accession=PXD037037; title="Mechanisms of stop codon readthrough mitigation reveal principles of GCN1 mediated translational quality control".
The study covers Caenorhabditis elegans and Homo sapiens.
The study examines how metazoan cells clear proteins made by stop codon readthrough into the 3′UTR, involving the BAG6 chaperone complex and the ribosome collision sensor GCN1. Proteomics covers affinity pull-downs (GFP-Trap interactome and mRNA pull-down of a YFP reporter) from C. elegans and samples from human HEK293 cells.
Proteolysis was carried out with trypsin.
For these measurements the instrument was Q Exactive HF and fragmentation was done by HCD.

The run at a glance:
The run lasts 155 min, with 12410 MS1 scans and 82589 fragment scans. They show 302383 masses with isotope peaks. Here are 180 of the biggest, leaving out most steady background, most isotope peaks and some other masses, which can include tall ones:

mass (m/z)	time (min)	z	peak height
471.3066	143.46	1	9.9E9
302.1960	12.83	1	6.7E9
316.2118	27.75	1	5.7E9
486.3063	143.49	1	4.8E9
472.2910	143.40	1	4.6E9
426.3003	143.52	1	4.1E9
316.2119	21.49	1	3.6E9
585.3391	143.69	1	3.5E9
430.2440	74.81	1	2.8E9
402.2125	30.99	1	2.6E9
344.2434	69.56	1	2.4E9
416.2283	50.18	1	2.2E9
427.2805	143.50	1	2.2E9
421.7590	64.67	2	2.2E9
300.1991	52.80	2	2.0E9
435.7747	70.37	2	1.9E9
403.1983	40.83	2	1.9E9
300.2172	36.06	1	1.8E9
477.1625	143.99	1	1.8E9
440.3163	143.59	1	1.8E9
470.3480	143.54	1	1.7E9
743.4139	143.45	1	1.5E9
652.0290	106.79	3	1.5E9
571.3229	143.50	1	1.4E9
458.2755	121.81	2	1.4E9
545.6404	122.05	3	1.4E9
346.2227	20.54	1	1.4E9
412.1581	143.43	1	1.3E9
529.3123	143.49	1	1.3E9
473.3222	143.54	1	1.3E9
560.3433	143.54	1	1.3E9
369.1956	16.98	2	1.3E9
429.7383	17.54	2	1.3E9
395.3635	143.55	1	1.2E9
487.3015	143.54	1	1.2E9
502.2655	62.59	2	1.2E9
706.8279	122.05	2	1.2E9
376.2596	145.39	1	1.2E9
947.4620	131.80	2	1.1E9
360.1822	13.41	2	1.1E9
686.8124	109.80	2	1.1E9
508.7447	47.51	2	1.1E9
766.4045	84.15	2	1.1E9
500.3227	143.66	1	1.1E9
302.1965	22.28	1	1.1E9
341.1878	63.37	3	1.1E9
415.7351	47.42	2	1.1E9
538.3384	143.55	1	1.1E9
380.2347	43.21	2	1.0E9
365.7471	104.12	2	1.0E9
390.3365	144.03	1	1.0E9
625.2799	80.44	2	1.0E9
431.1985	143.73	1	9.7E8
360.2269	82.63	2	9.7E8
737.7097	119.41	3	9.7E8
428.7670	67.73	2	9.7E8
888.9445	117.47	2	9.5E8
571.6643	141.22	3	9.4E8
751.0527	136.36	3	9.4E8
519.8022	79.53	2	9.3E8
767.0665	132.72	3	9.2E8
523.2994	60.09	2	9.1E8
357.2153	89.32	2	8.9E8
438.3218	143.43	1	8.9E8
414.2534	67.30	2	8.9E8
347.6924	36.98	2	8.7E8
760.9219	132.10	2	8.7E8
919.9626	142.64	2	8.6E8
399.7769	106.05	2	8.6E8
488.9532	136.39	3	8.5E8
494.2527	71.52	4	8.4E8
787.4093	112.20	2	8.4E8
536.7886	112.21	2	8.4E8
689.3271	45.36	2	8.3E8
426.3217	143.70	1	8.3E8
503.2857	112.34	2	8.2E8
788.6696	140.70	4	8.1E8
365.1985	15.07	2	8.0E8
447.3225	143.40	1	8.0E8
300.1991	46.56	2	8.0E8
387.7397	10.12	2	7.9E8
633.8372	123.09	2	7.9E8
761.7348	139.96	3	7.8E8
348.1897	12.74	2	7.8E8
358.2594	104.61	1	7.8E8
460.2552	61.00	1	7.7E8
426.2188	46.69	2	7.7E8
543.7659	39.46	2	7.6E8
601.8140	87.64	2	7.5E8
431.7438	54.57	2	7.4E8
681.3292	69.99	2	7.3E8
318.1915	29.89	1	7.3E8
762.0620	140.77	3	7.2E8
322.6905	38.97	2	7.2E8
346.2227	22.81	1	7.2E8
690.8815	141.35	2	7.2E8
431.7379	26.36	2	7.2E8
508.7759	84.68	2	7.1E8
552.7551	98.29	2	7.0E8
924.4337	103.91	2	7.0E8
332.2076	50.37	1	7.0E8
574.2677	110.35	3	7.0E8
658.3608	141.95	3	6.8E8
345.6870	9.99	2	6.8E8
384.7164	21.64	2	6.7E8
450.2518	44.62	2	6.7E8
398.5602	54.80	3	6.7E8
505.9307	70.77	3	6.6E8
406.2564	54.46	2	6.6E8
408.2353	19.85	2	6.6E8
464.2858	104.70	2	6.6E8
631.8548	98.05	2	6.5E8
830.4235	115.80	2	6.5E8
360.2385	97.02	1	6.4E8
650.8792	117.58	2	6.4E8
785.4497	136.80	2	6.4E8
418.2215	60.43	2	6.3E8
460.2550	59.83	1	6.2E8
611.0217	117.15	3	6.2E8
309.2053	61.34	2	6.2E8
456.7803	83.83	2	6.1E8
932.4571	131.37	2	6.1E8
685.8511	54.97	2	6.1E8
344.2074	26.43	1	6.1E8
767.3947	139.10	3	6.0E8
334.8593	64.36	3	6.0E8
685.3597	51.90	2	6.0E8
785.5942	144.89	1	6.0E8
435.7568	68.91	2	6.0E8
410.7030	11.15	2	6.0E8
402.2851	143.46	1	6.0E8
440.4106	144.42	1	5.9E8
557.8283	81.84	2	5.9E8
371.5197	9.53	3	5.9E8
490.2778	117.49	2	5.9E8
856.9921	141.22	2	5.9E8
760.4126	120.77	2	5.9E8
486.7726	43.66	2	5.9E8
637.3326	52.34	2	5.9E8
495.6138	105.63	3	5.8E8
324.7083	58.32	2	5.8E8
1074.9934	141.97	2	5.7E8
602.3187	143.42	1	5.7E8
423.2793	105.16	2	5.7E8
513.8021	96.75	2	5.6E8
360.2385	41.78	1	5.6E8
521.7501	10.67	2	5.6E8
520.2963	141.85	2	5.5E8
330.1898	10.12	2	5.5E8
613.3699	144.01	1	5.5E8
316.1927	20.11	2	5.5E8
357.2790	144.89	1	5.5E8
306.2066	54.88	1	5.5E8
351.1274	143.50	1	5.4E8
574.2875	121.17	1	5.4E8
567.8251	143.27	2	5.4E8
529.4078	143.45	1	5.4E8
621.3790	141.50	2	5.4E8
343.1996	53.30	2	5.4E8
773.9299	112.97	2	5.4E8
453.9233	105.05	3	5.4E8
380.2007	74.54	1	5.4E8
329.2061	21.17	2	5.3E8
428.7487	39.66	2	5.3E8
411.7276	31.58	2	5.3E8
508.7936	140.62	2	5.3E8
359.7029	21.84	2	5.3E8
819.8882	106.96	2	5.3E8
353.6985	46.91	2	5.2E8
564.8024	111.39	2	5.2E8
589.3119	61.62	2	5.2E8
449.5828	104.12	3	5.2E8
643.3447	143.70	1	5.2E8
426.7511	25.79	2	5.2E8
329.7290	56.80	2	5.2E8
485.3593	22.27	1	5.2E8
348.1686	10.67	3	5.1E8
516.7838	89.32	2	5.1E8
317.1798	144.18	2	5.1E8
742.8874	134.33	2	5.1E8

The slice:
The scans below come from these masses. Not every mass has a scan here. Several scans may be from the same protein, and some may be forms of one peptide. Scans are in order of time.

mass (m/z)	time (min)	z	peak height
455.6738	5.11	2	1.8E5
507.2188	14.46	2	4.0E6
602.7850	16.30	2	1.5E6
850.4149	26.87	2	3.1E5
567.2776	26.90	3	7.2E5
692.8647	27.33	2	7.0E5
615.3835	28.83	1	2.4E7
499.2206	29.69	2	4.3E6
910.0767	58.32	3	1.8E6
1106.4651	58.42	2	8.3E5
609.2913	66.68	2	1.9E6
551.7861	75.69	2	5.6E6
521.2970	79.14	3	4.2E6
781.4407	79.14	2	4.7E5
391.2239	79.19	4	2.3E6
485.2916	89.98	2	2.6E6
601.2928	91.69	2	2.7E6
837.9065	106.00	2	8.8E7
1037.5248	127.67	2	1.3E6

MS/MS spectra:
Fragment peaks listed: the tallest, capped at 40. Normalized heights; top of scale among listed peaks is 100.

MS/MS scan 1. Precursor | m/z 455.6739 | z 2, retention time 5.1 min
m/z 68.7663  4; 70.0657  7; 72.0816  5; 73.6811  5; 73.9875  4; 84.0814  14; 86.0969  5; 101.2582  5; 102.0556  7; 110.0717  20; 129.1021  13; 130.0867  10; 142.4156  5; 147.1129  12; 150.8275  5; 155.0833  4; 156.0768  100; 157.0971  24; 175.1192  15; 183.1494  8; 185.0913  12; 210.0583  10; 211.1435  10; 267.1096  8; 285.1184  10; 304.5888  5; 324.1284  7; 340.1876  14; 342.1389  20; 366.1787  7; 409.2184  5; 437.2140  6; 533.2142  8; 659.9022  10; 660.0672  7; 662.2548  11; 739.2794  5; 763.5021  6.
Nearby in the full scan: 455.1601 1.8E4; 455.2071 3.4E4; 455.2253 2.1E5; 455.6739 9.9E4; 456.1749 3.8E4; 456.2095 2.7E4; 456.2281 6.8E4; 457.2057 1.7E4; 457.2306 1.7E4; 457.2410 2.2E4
Candidates: unassigned

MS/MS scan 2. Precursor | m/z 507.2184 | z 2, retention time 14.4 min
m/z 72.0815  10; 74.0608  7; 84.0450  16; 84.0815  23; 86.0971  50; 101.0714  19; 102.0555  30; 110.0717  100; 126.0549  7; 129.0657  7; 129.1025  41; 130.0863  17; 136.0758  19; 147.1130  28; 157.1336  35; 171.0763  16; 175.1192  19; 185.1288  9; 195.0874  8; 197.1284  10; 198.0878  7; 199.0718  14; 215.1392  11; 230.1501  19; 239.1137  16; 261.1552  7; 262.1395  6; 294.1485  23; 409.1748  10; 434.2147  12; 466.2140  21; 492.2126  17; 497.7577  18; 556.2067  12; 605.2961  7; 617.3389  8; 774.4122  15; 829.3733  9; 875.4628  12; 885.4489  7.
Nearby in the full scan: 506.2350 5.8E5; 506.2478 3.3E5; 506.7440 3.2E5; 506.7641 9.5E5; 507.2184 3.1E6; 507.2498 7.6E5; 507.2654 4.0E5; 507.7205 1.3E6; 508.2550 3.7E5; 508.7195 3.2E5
Candidates:
  QSEIM[Oxidation]DM[Oxidation]K (prob. 99%)
Source protein: Charged multivesicular body protein 2a (vps-2, Q9U2F6)
Ions assigned: 84.0450 imm E-H2O, 84.0815 imm K-NH3, 86.0971 imm L/I, 101.0714 a(1), 102.0555 imm E, 129.1025 y(1)-H2O, 130.0863 y(1)-NH3, 147.1130 y(1), 198.0878 b(2)-H2O, 199.0718 b(2)-NH3, 230.1501 y(2)-CH4SO, 294.1485 y(2), 409.1748 y(3), 492.2126 y(4)-CH4SO, 556.2067 y(4), 605.2961 y(5)-CH4SO

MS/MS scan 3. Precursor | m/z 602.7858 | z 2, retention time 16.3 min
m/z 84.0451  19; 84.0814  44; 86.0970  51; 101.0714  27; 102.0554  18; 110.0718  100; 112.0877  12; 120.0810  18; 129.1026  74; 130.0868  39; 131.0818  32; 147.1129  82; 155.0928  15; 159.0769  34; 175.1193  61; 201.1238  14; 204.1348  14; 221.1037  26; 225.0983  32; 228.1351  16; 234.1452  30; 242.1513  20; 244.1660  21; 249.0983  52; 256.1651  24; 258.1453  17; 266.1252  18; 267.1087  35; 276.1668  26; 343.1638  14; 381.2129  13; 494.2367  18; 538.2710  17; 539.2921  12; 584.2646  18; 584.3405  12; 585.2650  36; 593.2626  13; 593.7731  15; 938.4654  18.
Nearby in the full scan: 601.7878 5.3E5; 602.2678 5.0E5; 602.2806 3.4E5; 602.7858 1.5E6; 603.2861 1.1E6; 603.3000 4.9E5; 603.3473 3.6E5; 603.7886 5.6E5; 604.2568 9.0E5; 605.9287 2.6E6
Candidates: no reliable match

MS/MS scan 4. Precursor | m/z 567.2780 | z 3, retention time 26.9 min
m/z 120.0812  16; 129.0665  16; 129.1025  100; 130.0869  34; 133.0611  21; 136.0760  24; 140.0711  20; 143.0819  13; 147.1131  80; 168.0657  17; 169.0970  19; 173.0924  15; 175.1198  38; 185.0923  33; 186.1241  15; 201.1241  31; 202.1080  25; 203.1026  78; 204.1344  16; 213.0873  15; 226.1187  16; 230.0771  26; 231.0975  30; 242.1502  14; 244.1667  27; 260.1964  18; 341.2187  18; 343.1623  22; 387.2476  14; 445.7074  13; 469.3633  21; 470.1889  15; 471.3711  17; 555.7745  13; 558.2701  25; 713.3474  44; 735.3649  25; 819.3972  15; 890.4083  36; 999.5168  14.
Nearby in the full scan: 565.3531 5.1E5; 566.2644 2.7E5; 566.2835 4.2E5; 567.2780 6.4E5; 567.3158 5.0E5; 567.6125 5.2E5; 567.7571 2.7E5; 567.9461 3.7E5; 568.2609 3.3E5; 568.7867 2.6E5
Candidates:
  TENDLQTGKPEENPK (prob. 90%)
Source protein: Cytochrome-b5 reductase (CELE_Y52B11A.3, A0A7R9SUJ3)
Ions assigned: 129.1025 y(1)-H2O, 130.0869 y(1)-NH3, 147.1131 y(1), 203.1026 a(2), 213.0873 b(2)-H2O, 231.0975 b(2), 244.1667 y(2), 343.1623 internal NDL, 470.1889 internal PEEN, 555.7745 y(10)-NH3++, 713.3474 y(6), 735.3649 y(13)++, 999.5168 y(9)

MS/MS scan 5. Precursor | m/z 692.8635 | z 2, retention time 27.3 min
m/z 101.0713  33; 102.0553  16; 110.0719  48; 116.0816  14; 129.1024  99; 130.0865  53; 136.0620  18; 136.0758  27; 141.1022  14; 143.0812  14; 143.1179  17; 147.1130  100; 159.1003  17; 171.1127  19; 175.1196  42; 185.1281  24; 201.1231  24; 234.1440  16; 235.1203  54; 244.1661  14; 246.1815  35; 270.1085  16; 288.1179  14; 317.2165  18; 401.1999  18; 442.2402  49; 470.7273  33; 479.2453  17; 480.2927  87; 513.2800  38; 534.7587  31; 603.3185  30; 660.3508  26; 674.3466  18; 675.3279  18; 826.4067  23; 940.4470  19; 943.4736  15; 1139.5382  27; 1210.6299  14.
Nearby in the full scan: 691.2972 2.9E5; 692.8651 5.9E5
Candidates:
  RAVDAPTDNQAVK (prob. 99%)
Source protein: Protein NASP homolog 1 (nasp-1, Q17886)
Ions assigned: 101.0713 imm Q, 129.1024 y(1)-H2O, 130.0865 y(1)-NH3, 147.1130 y(1), 246.1815 y(2), 317.2165 y(3), 442.2402 b(4), 470.7273 b(9)++, 513.2800 b(5), 534.7587 b(10)++, 674.3466 y(6), 826.4067 b(8), 940.4470 b(9), 943.4736 y(9), 1139.5382 b(11)

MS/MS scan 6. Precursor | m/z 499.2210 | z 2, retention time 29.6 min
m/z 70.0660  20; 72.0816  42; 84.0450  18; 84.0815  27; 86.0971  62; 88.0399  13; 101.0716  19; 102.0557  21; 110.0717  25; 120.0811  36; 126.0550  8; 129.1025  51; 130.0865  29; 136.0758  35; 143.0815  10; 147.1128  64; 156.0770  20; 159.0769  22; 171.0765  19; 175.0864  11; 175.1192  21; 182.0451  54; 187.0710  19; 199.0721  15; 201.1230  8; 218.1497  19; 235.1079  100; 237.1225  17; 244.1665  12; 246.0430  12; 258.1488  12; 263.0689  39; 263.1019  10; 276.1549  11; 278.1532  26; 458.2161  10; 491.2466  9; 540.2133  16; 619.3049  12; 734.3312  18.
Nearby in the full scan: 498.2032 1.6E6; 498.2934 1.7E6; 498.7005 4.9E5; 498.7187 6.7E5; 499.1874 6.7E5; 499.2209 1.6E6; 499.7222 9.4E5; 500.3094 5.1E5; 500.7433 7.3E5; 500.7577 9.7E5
Candidates:
  DFDGAASDAK at M+1 (prob. 85%)
Ions assigned: 84.0815 imm K-NH3, 88.0399 a(1), 120.0811 imm F, 129.1025 y(1)-H2O, 130.0865 y(1)-NH3, 147.1128 y(1), 201.1230 y(2)-NH3, 218.1497 y(2), 235.1079 a(2), 237.1225 y(5)-H2O++, 263.1019 b(2), 491.2466 y(5), 619.3049 y(7), 734.3312 y(8)

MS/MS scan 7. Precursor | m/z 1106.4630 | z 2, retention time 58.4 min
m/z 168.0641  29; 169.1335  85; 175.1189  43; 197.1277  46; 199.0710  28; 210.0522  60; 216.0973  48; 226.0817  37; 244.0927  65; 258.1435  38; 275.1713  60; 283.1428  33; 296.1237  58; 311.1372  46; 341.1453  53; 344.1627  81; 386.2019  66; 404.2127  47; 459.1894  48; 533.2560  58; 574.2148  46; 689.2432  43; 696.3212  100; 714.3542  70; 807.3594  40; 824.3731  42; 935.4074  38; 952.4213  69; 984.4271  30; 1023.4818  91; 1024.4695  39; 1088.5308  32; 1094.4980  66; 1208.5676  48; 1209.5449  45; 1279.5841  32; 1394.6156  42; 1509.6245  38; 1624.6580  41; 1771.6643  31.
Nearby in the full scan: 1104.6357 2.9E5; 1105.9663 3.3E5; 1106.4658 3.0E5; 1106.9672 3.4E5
Candidates:
  NEPVM[Oxidation]DDDANAAQQYEEQK at M+1 (prob. 95%)
Source protein: Eukaryotic translation initiation factor 3 subunit H (eif-3.H, O01974)
Ions assigned: 169.1335 internal PV-CO, 197.1277 internal PV, 216.0973 a(2), 226.0817 b(2)-H2O, 244.0927 b(2), 258.1435 y(2)-NH3, 275.1713 y(2), 341.1453 b(3), 344.1627 internal PVM[Oxidation], 386.2019 y(3)-H2O, 404.2127 y(3), 459.1894 internal PVM[Oxidation]D, 533.2560 y(4), 574.2148 internal PVM[Oxidation]DD, 689.2432 internal PVM[Oxidation]DDD, 696.3212 y(5), 807.3594 y(6)-NH3, 824.3731 y(6), 935.4074 y(7)-NH3, 952.4213 y(7), 984.4271 y(17)++, 1023.4818 y(8), 1094.4980 y(9), 1208.5676 y(10), 1279.5841 y(11), 1394.6156 y(12), 1509.6245 y(13), 1624.6580 y(14)

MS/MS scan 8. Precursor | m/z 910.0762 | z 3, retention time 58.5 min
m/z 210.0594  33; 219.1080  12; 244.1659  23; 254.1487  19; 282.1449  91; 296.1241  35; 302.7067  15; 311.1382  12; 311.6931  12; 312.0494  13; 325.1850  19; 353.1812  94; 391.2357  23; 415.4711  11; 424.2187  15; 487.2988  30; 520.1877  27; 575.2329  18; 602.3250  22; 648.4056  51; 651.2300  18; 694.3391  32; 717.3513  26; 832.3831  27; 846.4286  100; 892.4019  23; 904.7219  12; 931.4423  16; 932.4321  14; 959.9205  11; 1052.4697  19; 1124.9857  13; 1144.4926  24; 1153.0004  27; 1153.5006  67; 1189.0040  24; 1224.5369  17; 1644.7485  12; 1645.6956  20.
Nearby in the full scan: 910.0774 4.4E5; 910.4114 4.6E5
Candidates:
  [Gln->pyro-Glu]-QAVAAGGSGGAHHGAGGAGGGNDVDDDLQAR (prob. 90%)
Source protein: Charged multivesicular body protein 2a (vps-2, Q9U2F6)
Ions assigned: 254.1487 a(3), 282.1449 b(3), 325.1850 a(4), 353.1812 b(4), 424.2187 b(5), 487.2988 y(4), 602.3250 y(5), 717.3513 y(6), 832.3831 y(7), 931.4423 y(8), 959.9205 y(20)++, 1052.4697 y(23)++, 1144.4926 y(26)-NH3++, 1153.0004 y(26)++, 1153.5006 y(26)++ iso1

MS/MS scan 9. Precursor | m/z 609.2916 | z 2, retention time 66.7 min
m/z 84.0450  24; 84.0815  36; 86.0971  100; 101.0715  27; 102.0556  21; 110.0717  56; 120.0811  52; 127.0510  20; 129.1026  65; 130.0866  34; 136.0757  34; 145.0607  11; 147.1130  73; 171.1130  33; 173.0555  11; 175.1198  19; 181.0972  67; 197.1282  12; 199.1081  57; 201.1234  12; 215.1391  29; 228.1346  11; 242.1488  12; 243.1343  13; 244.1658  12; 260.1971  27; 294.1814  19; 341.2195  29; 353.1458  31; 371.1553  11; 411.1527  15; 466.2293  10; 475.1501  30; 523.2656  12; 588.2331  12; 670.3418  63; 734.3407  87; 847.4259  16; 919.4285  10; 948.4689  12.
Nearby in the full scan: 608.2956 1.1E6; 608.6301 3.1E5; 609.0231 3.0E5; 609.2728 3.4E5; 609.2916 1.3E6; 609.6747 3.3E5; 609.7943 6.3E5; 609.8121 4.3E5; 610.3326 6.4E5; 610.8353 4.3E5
Candidates:
  GDPTIPM[Oxidation]DDIK (prob. 99%)
Source protein: Eukaryotic translation initiation factor 3 subunit H (eif-3.H, O01974)
Ions assigned: 84.0815 imm K-NH3, 86.0971 imm L/I, 129.1026 y(1)-H2O, 130.0866 y(1)-NH3, 145.0607 a(2), 147.1130 y(1), 173.0555 b(2), 260.1971 y(2), 353.1458 b(4)-H2O, 371.1553 b(4), 466.2293 b(5)-H2O, 475.1501 internal PM[Oxidation]DD, 523.2656 y(9)++, 588.2331 internal PM[Oxidation]DDI, 670.3418 y(6)-CH4SO, 734.3407 y(6), 847.4259 y(7), 948.4689 y(8)

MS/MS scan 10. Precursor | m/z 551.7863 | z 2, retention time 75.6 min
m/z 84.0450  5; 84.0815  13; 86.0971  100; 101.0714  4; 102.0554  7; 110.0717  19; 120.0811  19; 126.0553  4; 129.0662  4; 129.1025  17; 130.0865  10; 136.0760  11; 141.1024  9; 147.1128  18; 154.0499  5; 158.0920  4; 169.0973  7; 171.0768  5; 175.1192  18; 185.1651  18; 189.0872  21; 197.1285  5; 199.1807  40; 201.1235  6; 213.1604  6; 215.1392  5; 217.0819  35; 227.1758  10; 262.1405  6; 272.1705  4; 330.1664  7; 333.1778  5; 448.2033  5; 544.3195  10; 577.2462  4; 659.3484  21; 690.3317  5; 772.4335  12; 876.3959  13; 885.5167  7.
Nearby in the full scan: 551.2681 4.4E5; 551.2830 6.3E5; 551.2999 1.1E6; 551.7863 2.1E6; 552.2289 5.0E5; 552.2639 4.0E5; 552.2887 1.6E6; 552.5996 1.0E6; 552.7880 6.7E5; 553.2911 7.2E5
Candidates:
  LIADIEDADK (prob. 99%)
Source protein: Cell division cycle protein 23 homolog (mat-3, Q19294)
Ions assigned: 84.0450 imm E-H2O, 84.0815 imm K-NH3, 86.0971 imm L/I, 102.0554 imm E, 129.1025 y(1)-H2O, 130.0865 y(1)-NH3, 147.1128 y(1), 199.1807 a(2), 227.1758 b(2), 262.1405 y(2), 333.1778 y(3), 448.2033 y(4), 577.2462 y(5), 690.3317 y(6), 876.3959 y(8)

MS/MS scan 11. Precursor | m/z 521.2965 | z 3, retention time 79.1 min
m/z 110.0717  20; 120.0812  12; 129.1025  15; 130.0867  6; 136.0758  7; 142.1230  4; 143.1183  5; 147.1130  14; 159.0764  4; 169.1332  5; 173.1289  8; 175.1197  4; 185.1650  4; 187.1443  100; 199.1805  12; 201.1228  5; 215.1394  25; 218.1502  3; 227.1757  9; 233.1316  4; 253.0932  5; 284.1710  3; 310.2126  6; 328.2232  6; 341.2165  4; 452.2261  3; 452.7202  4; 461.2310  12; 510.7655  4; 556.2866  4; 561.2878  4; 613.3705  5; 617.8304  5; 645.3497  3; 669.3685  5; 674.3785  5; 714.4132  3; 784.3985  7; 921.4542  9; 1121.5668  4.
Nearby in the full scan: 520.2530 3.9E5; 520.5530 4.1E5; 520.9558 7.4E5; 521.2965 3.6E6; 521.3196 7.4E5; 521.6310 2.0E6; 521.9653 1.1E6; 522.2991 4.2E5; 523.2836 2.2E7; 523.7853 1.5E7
Candidates:
  TIILTVHDIGTNHK (prob. 99%)
Source protein: Uncharacterized protein ZK1073.1 (ZK1073.1, O02485)
Ions assigned: 110.0717 imm H, 129.1025 y(1)-H2O, 130.0867 y(1)-NH3, 147.1130 y(1), 159.0764 internal GT, 173.1289 internal TV-CO, 187.1443 a(2), 199.1805 internal II-CO, 201.1228 internal TV, 215.1394 b(2), 227.1757 internal II, 253.0932 internal HD, 284.1710 y(2), 310.2126 b(3)-H2O, 328.2232 b(3), 452.2261 y(8)-H2O++, 452.7202 y(8)-NH3++, 461.2310 y(8)++, 510.7655 y(9)++, 556.2866 y(5), 561.2878 y(10)++, 617.8304 y(11)++, 669.3685 y(6), 674.3785 y(12)++, 784.3985 y(7), 921.4542 y(8), 1121.5668 y(10)

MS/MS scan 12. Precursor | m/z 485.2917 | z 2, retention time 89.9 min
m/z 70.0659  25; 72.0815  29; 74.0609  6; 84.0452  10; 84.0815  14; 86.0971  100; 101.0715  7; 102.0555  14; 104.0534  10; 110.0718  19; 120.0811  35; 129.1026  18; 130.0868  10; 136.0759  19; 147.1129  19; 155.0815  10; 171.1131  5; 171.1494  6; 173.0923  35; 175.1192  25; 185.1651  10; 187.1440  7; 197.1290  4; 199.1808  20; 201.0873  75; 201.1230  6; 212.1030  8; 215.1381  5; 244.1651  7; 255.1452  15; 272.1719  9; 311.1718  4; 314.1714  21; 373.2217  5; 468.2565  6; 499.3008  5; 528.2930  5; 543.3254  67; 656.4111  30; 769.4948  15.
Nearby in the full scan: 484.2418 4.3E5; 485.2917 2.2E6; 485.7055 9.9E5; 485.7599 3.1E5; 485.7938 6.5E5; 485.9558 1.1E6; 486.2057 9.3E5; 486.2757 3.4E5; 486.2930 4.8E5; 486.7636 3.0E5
Candidates:
  AELIGLTPR (prob. 99%)
Source protein: Methionine synthase reductase (mtrr-1, Q17574)
Ions assigned: 70.0659 imm P, 74.0609 imm T, 84.0452 imm E-H2O, 86.0971 imm L/I, 102.0555 imm E, 171.1131 internal IG, 173.0923 a(2), 175.1192 y(1), 187.1440 internal LT-CO, 197.1290 internal LT-H2O, 201.0873 b(2), 215.1381 internal LT, 255.1452 y(2)-NH3, 272.1719 y(2), 314.1714 b(3), 373.2217 y(3), 543.3254 y(5), 656.4111 y(6), 769.4948 y(7)

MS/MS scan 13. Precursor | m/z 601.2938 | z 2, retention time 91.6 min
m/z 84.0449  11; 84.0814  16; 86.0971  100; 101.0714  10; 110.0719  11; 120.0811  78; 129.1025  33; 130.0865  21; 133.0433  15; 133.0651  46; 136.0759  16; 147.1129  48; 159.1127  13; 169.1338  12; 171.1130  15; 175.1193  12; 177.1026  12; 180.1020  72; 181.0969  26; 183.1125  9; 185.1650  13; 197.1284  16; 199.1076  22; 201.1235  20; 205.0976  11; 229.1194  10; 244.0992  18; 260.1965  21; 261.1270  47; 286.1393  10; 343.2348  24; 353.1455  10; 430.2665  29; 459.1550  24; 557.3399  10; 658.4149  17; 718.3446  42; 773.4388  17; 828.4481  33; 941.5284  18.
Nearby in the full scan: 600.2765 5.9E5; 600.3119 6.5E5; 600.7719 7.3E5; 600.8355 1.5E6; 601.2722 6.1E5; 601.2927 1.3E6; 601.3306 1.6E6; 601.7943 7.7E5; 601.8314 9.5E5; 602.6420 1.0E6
Relative to scan 9, the neutral mass is about 16.00 Da lighter. Recurring here: scan 9's y(1) and y(2). Moved by the same mass: scan 9's y(6) to 718.3446.
Candidates:
  GDPTIPMDDIK (prob. 90%)
Source protein: Eukaryotic translation initiation factor 3 subunit H (eif-3.H, O01974)
Ions assigned: 84.0814 imm K-NH3, 86.0971 imm L/I, 129.1025 y(1)-H2O, 130.0865 y(1)-NH3, 147.1129 y(1), 260.1965 y(2), 353.1455 b(4)-H2O, 459.1550 internal PMDD, 718.3446 y(6)

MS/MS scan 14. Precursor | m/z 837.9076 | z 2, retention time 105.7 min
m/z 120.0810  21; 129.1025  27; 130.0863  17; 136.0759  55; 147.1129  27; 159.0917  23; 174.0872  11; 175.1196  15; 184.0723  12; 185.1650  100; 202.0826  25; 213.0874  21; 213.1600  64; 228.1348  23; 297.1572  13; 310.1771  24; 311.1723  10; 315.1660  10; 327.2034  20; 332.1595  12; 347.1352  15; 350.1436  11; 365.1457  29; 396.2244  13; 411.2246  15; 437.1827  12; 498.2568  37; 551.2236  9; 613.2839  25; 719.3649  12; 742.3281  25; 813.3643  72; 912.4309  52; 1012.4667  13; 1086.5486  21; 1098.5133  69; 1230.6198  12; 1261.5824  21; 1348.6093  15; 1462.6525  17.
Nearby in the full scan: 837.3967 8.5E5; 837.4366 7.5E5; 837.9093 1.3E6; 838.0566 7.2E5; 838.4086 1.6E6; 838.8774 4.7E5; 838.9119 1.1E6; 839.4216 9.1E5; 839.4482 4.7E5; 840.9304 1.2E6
Candidates:
  VLNSYWVAEDSTYK (prob. 99%)
Source protein: Large ribosomal subunit protein eL15 (rpl-15, P91374)
Ions assigned: 129.1025 y(1)-H2O, 130.0863 y(1)-NH3, 136.0759 imm Y, 147.1129 y(1), 159.0917 imm W, 174.0872 internal NS-CO, 184.0723 internal NS-H2O, 185.1650 a(2), 202.0826 internal NS, 213.1600 b(2), 228.1348 internal LN, 297.1572 internal LNS-H2O, 310.1771 y(2), 315.1660 internal LNS, 327.2034 b(3), 347.1352 internal NSY-H2O, 365.1457 internal NSY, 396.2244 b(4)-H2O, 411.2246 y(3), 437.1827 internal SYW, 498.2568 y(4), 551.2236 internal NSYW, 613.2839 y(5), 742.3281 y(6), 813.3643 y(7), 912.4309 y(8), 1098.5133 y(9), 1261.5824 y(10), 1348.6093 y(11), 1462.6525 y(12)

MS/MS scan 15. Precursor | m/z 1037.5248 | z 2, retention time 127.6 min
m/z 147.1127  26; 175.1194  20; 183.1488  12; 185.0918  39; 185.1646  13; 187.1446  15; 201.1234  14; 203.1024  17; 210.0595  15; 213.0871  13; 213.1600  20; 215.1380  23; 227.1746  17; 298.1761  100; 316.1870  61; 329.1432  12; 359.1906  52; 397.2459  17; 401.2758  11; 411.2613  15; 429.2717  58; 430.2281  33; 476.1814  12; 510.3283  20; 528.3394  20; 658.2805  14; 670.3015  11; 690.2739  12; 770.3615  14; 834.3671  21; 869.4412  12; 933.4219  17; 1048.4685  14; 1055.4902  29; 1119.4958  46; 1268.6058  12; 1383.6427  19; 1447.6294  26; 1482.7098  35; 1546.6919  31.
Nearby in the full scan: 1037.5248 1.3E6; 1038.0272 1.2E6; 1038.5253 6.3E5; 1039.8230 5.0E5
Candidates:
  TTLLVVDNVADVM[Oxidation]QEAPDK (prob. 99%)
Source protein: Uncharacterized protein ZK1073.1 (ZK1073.1, O02485)
Ions assigned: 147.1127 y(1), 185.0918 b(2)-H2O, 185.1646 internal LV-CO, 187.1446 internal TL-CO, 203.1024 b(2), 213.0871 internal PD, 213.1600 internal LV, 215.1380 internal TL, 227.1746 internal LL, 298.1761 b(3)-H2O, 316.1870 b(3), 329.1432 internal VDN, 359.1906 y(3), 401.2758 a(4), 411.2613 b(4)-H2O, 429.2717 b(4), 430.2281 y(4), 476.1814 internal M[Oxidation]QEA, 510.3283 b(5)-H2O, 528.3394 b(5), 670.3015 y(6)-NH3, 770.3615 y(7)-CH4SO, 834.3671 y(7), 869.4412 y(8)-CH4SO, 933.4219 y(8), 1048.4685 y(9), 1119.4958 y(10), 1268.6058 y(12)-CH4SO, 1383.6427 y(13)-CH4SO, 1447.6294 y(13), 1482.7098 y(14)-CH4SO, 1546.6919 y(14)

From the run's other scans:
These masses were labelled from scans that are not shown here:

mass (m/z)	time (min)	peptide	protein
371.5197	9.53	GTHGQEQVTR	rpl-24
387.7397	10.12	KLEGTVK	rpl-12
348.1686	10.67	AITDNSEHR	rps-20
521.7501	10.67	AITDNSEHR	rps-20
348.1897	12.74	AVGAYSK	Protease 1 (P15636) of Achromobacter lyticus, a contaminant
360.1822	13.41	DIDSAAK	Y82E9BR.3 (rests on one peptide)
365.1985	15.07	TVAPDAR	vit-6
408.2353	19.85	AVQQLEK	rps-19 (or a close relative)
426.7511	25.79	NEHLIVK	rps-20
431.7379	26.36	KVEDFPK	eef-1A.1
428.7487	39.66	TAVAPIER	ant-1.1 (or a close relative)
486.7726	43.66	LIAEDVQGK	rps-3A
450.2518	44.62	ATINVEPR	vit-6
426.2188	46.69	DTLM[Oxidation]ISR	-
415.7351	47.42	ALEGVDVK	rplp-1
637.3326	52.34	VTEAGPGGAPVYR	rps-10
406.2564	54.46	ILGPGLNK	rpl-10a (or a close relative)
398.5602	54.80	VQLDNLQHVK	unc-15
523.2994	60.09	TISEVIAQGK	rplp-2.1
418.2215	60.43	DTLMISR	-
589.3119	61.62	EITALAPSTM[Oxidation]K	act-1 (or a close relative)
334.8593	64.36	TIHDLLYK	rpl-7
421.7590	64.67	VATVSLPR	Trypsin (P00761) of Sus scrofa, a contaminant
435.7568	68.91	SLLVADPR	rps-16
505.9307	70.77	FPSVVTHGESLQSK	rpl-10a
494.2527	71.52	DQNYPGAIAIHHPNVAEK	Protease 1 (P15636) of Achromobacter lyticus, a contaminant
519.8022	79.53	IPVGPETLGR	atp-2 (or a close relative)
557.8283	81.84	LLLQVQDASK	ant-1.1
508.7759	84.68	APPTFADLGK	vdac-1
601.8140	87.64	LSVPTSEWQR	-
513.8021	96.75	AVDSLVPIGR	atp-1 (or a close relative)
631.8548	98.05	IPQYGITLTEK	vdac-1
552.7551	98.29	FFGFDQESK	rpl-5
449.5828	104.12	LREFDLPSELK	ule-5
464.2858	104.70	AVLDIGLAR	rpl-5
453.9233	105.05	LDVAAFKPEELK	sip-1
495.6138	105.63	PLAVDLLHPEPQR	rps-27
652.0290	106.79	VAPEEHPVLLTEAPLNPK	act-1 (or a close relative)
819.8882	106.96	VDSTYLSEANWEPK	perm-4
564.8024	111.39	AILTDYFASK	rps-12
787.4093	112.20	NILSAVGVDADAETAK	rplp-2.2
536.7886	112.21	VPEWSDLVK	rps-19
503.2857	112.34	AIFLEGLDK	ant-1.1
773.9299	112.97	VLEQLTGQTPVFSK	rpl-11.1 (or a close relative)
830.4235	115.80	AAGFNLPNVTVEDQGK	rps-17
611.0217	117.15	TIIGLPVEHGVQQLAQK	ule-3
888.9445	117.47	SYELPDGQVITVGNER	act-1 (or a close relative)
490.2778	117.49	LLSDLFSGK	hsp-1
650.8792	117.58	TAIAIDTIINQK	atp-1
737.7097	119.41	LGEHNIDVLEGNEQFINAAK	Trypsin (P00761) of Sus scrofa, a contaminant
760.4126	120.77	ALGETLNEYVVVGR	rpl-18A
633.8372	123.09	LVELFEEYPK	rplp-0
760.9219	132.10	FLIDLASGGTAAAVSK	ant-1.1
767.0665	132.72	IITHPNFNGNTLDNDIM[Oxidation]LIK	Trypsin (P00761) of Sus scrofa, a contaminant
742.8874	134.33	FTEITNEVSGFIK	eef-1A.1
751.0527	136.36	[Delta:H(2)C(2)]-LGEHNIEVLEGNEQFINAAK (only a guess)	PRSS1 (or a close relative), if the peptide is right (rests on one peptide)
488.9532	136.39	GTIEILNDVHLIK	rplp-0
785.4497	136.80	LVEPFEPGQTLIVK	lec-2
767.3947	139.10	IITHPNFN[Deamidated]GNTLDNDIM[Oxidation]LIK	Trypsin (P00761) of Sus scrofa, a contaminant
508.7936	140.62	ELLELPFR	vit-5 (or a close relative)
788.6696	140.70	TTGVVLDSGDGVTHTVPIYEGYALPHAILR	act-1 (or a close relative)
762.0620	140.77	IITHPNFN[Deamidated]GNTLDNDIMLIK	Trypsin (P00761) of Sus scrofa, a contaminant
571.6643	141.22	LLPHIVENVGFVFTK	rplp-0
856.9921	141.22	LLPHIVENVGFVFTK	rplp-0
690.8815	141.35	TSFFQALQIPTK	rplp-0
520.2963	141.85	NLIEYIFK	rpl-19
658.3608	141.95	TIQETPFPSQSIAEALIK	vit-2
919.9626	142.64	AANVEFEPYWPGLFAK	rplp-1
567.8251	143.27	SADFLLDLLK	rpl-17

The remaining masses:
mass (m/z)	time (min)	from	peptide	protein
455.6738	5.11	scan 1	not assigned	-
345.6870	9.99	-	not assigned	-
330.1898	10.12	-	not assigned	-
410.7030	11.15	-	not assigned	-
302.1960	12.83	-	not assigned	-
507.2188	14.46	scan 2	QSEIM[Oxidation]DM[Oxidation]K	vps-2
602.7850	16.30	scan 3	not assigned	-
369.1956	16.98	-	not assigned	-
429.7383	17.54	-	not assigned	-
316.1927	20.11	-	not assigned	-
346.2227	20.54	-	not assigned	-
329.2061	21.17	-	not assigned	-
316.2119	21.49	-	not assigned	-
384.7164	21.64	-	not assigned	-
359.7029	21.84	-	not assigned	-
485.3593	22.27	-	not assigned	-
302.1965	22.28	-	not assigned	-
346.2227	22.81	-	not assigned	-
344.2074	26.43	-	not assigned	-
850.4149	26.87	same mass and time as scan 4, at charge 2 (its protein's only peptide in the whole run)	TENDLQTGKPEENPK	Cytochrome-b5 reductase (A0A7R9SUJ3) (rests on one peptide)
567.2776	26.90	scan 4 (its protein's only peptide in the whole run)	TENDLQTGKPEENPK	Cytochrome-b5 reductase (A0A7R9SUJ3) (rests on one peptide)
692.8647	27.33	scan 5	RAVDAPTDNQAVK	nasp-1
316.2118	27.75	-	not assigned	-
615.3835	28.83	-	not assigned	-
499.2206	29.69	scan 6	DFDGAASDAK at M+1	-
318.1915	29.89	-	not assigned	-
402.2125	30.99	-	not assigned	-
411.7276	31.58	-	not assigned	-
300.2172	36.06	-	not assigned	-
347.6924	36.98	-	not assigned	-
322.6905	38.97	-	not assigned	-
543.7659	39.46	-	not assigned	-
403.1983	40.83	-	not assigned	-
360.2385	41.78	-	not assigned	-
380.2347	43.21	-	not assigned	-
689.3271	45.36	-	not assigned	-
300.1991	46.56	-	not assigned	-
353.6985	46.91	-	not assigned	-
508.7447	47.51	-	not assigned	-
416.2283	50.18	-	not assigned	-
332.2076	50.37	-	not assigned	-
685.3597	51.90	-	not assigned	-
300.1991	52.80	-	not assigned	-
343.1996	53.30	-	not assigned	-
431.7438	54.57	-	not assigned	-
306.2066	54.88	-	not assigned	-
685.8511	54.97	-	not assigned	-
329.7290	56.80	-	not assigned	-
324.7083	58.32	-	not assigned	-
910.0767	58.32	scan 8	[Gln->pyro-Glu]-QAVAAGGSGGAHHGAGGAGGGNDVDDDLQAR	vps-2
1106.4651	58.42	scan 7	NEPVM[Oxidation]DDDANAAQQYEEQK at M+1	eif-3.H
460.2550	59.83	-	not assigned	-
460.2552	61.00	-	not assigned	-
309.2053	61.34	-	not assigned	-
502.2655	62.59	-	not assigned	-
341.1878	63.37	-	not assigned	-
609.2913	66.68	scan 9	GDPTIPM[Oxidation]DDIK	eif-3.H
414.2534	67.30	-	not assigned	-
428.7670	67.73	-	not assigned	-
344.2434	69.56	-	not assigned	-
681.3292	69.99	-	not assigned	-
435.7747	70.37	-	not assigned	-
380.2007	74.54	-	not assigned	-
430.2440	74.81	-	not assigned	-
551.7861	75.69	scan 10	LIADIEDADK	mat-3
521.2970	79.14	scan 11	TIILTVHDIGTNHK	ZK1073.1
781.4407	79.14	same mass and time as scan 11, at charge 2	TIILTVHDIGTNHK	ZK1073.1
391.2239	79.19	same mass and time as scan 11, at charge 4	TIILTVHDIGTNHK	ZK1073.1
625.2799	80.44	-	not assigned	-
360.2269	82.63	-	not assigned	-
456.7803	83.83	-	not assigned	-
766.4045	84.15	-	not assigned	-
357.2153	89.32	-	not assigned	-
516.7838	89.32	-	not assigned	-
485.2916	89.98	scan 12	AELIGLTPR	mtrr-1
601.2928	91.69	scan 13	GDPTIPMDDIK	eif-3.H
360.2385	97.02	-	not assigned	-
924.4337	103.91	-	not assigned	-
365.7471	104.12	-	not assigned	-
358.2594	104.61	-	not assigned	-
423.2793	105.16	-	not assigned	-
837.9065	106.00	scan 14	VLNSYWVAEDSTYK	rpl-15
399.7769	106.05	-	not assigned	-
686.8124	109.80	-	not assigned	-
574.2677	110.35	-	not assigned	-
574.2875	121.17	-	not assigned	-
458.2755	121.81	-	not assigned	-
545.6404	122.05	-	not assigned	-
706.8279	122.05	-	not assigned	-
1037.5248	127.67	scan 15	TTLLVVDNVADVM[Oxidation]QEAPDK	ZK1073.1
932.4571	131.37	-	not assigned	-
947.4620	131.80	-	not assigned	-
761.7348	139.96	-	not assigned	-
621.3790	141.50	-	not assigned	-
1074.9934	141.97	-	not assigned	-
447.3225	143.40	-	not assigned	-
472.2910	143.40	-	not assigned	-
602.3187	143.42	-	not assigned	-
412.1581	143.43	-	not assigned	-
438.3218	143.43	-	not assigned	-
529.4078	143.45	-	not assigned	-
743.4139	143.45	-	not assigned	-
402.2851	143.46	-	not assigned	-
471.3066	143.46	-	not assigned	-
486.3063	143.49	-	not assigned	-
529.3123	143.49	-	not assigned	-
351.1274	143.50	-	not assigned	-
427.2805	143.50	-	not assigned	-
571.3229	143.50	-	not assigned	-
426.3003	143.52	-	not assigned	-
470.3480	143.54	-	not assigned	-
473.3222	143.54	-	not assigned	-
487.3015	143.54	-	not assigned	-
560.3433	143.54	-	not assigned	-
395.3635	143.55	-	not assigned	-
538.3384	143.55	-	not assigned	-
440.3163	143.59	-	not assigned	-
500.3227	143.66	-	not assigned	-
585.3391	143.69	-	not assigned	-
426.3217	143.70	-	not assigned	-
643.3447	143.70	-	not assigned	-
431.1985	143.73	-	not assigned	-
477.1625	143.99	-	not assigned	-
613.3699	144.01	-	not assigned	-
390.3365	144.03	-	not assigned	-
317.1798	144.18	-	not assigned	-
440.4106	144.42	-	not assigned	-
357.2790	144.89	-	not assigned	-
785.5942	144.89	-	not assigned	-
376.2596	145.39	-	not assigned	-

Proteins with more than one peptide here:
- Scans 2 and 8: 2 peptides of Charged multivesicular body protein 2a (vps-2, Q9U2F6). These scans cover residues 132-139 and 200-230 of its 237 residues.
- Scans 7, 9 and 13: 2 peptides of Eukaryotic translation initiation factor 3 subunit H (eif-3.H, O01974). These scans cover residues 71-89 and 288-298 of its 365 residues.
- Scans 11 and 15: 2 peptides of Uncharacterized protein ZK1073.1 (ZK1073.1, O02485). These scans cover residues 34-47 and 252-270 of its 325 residues.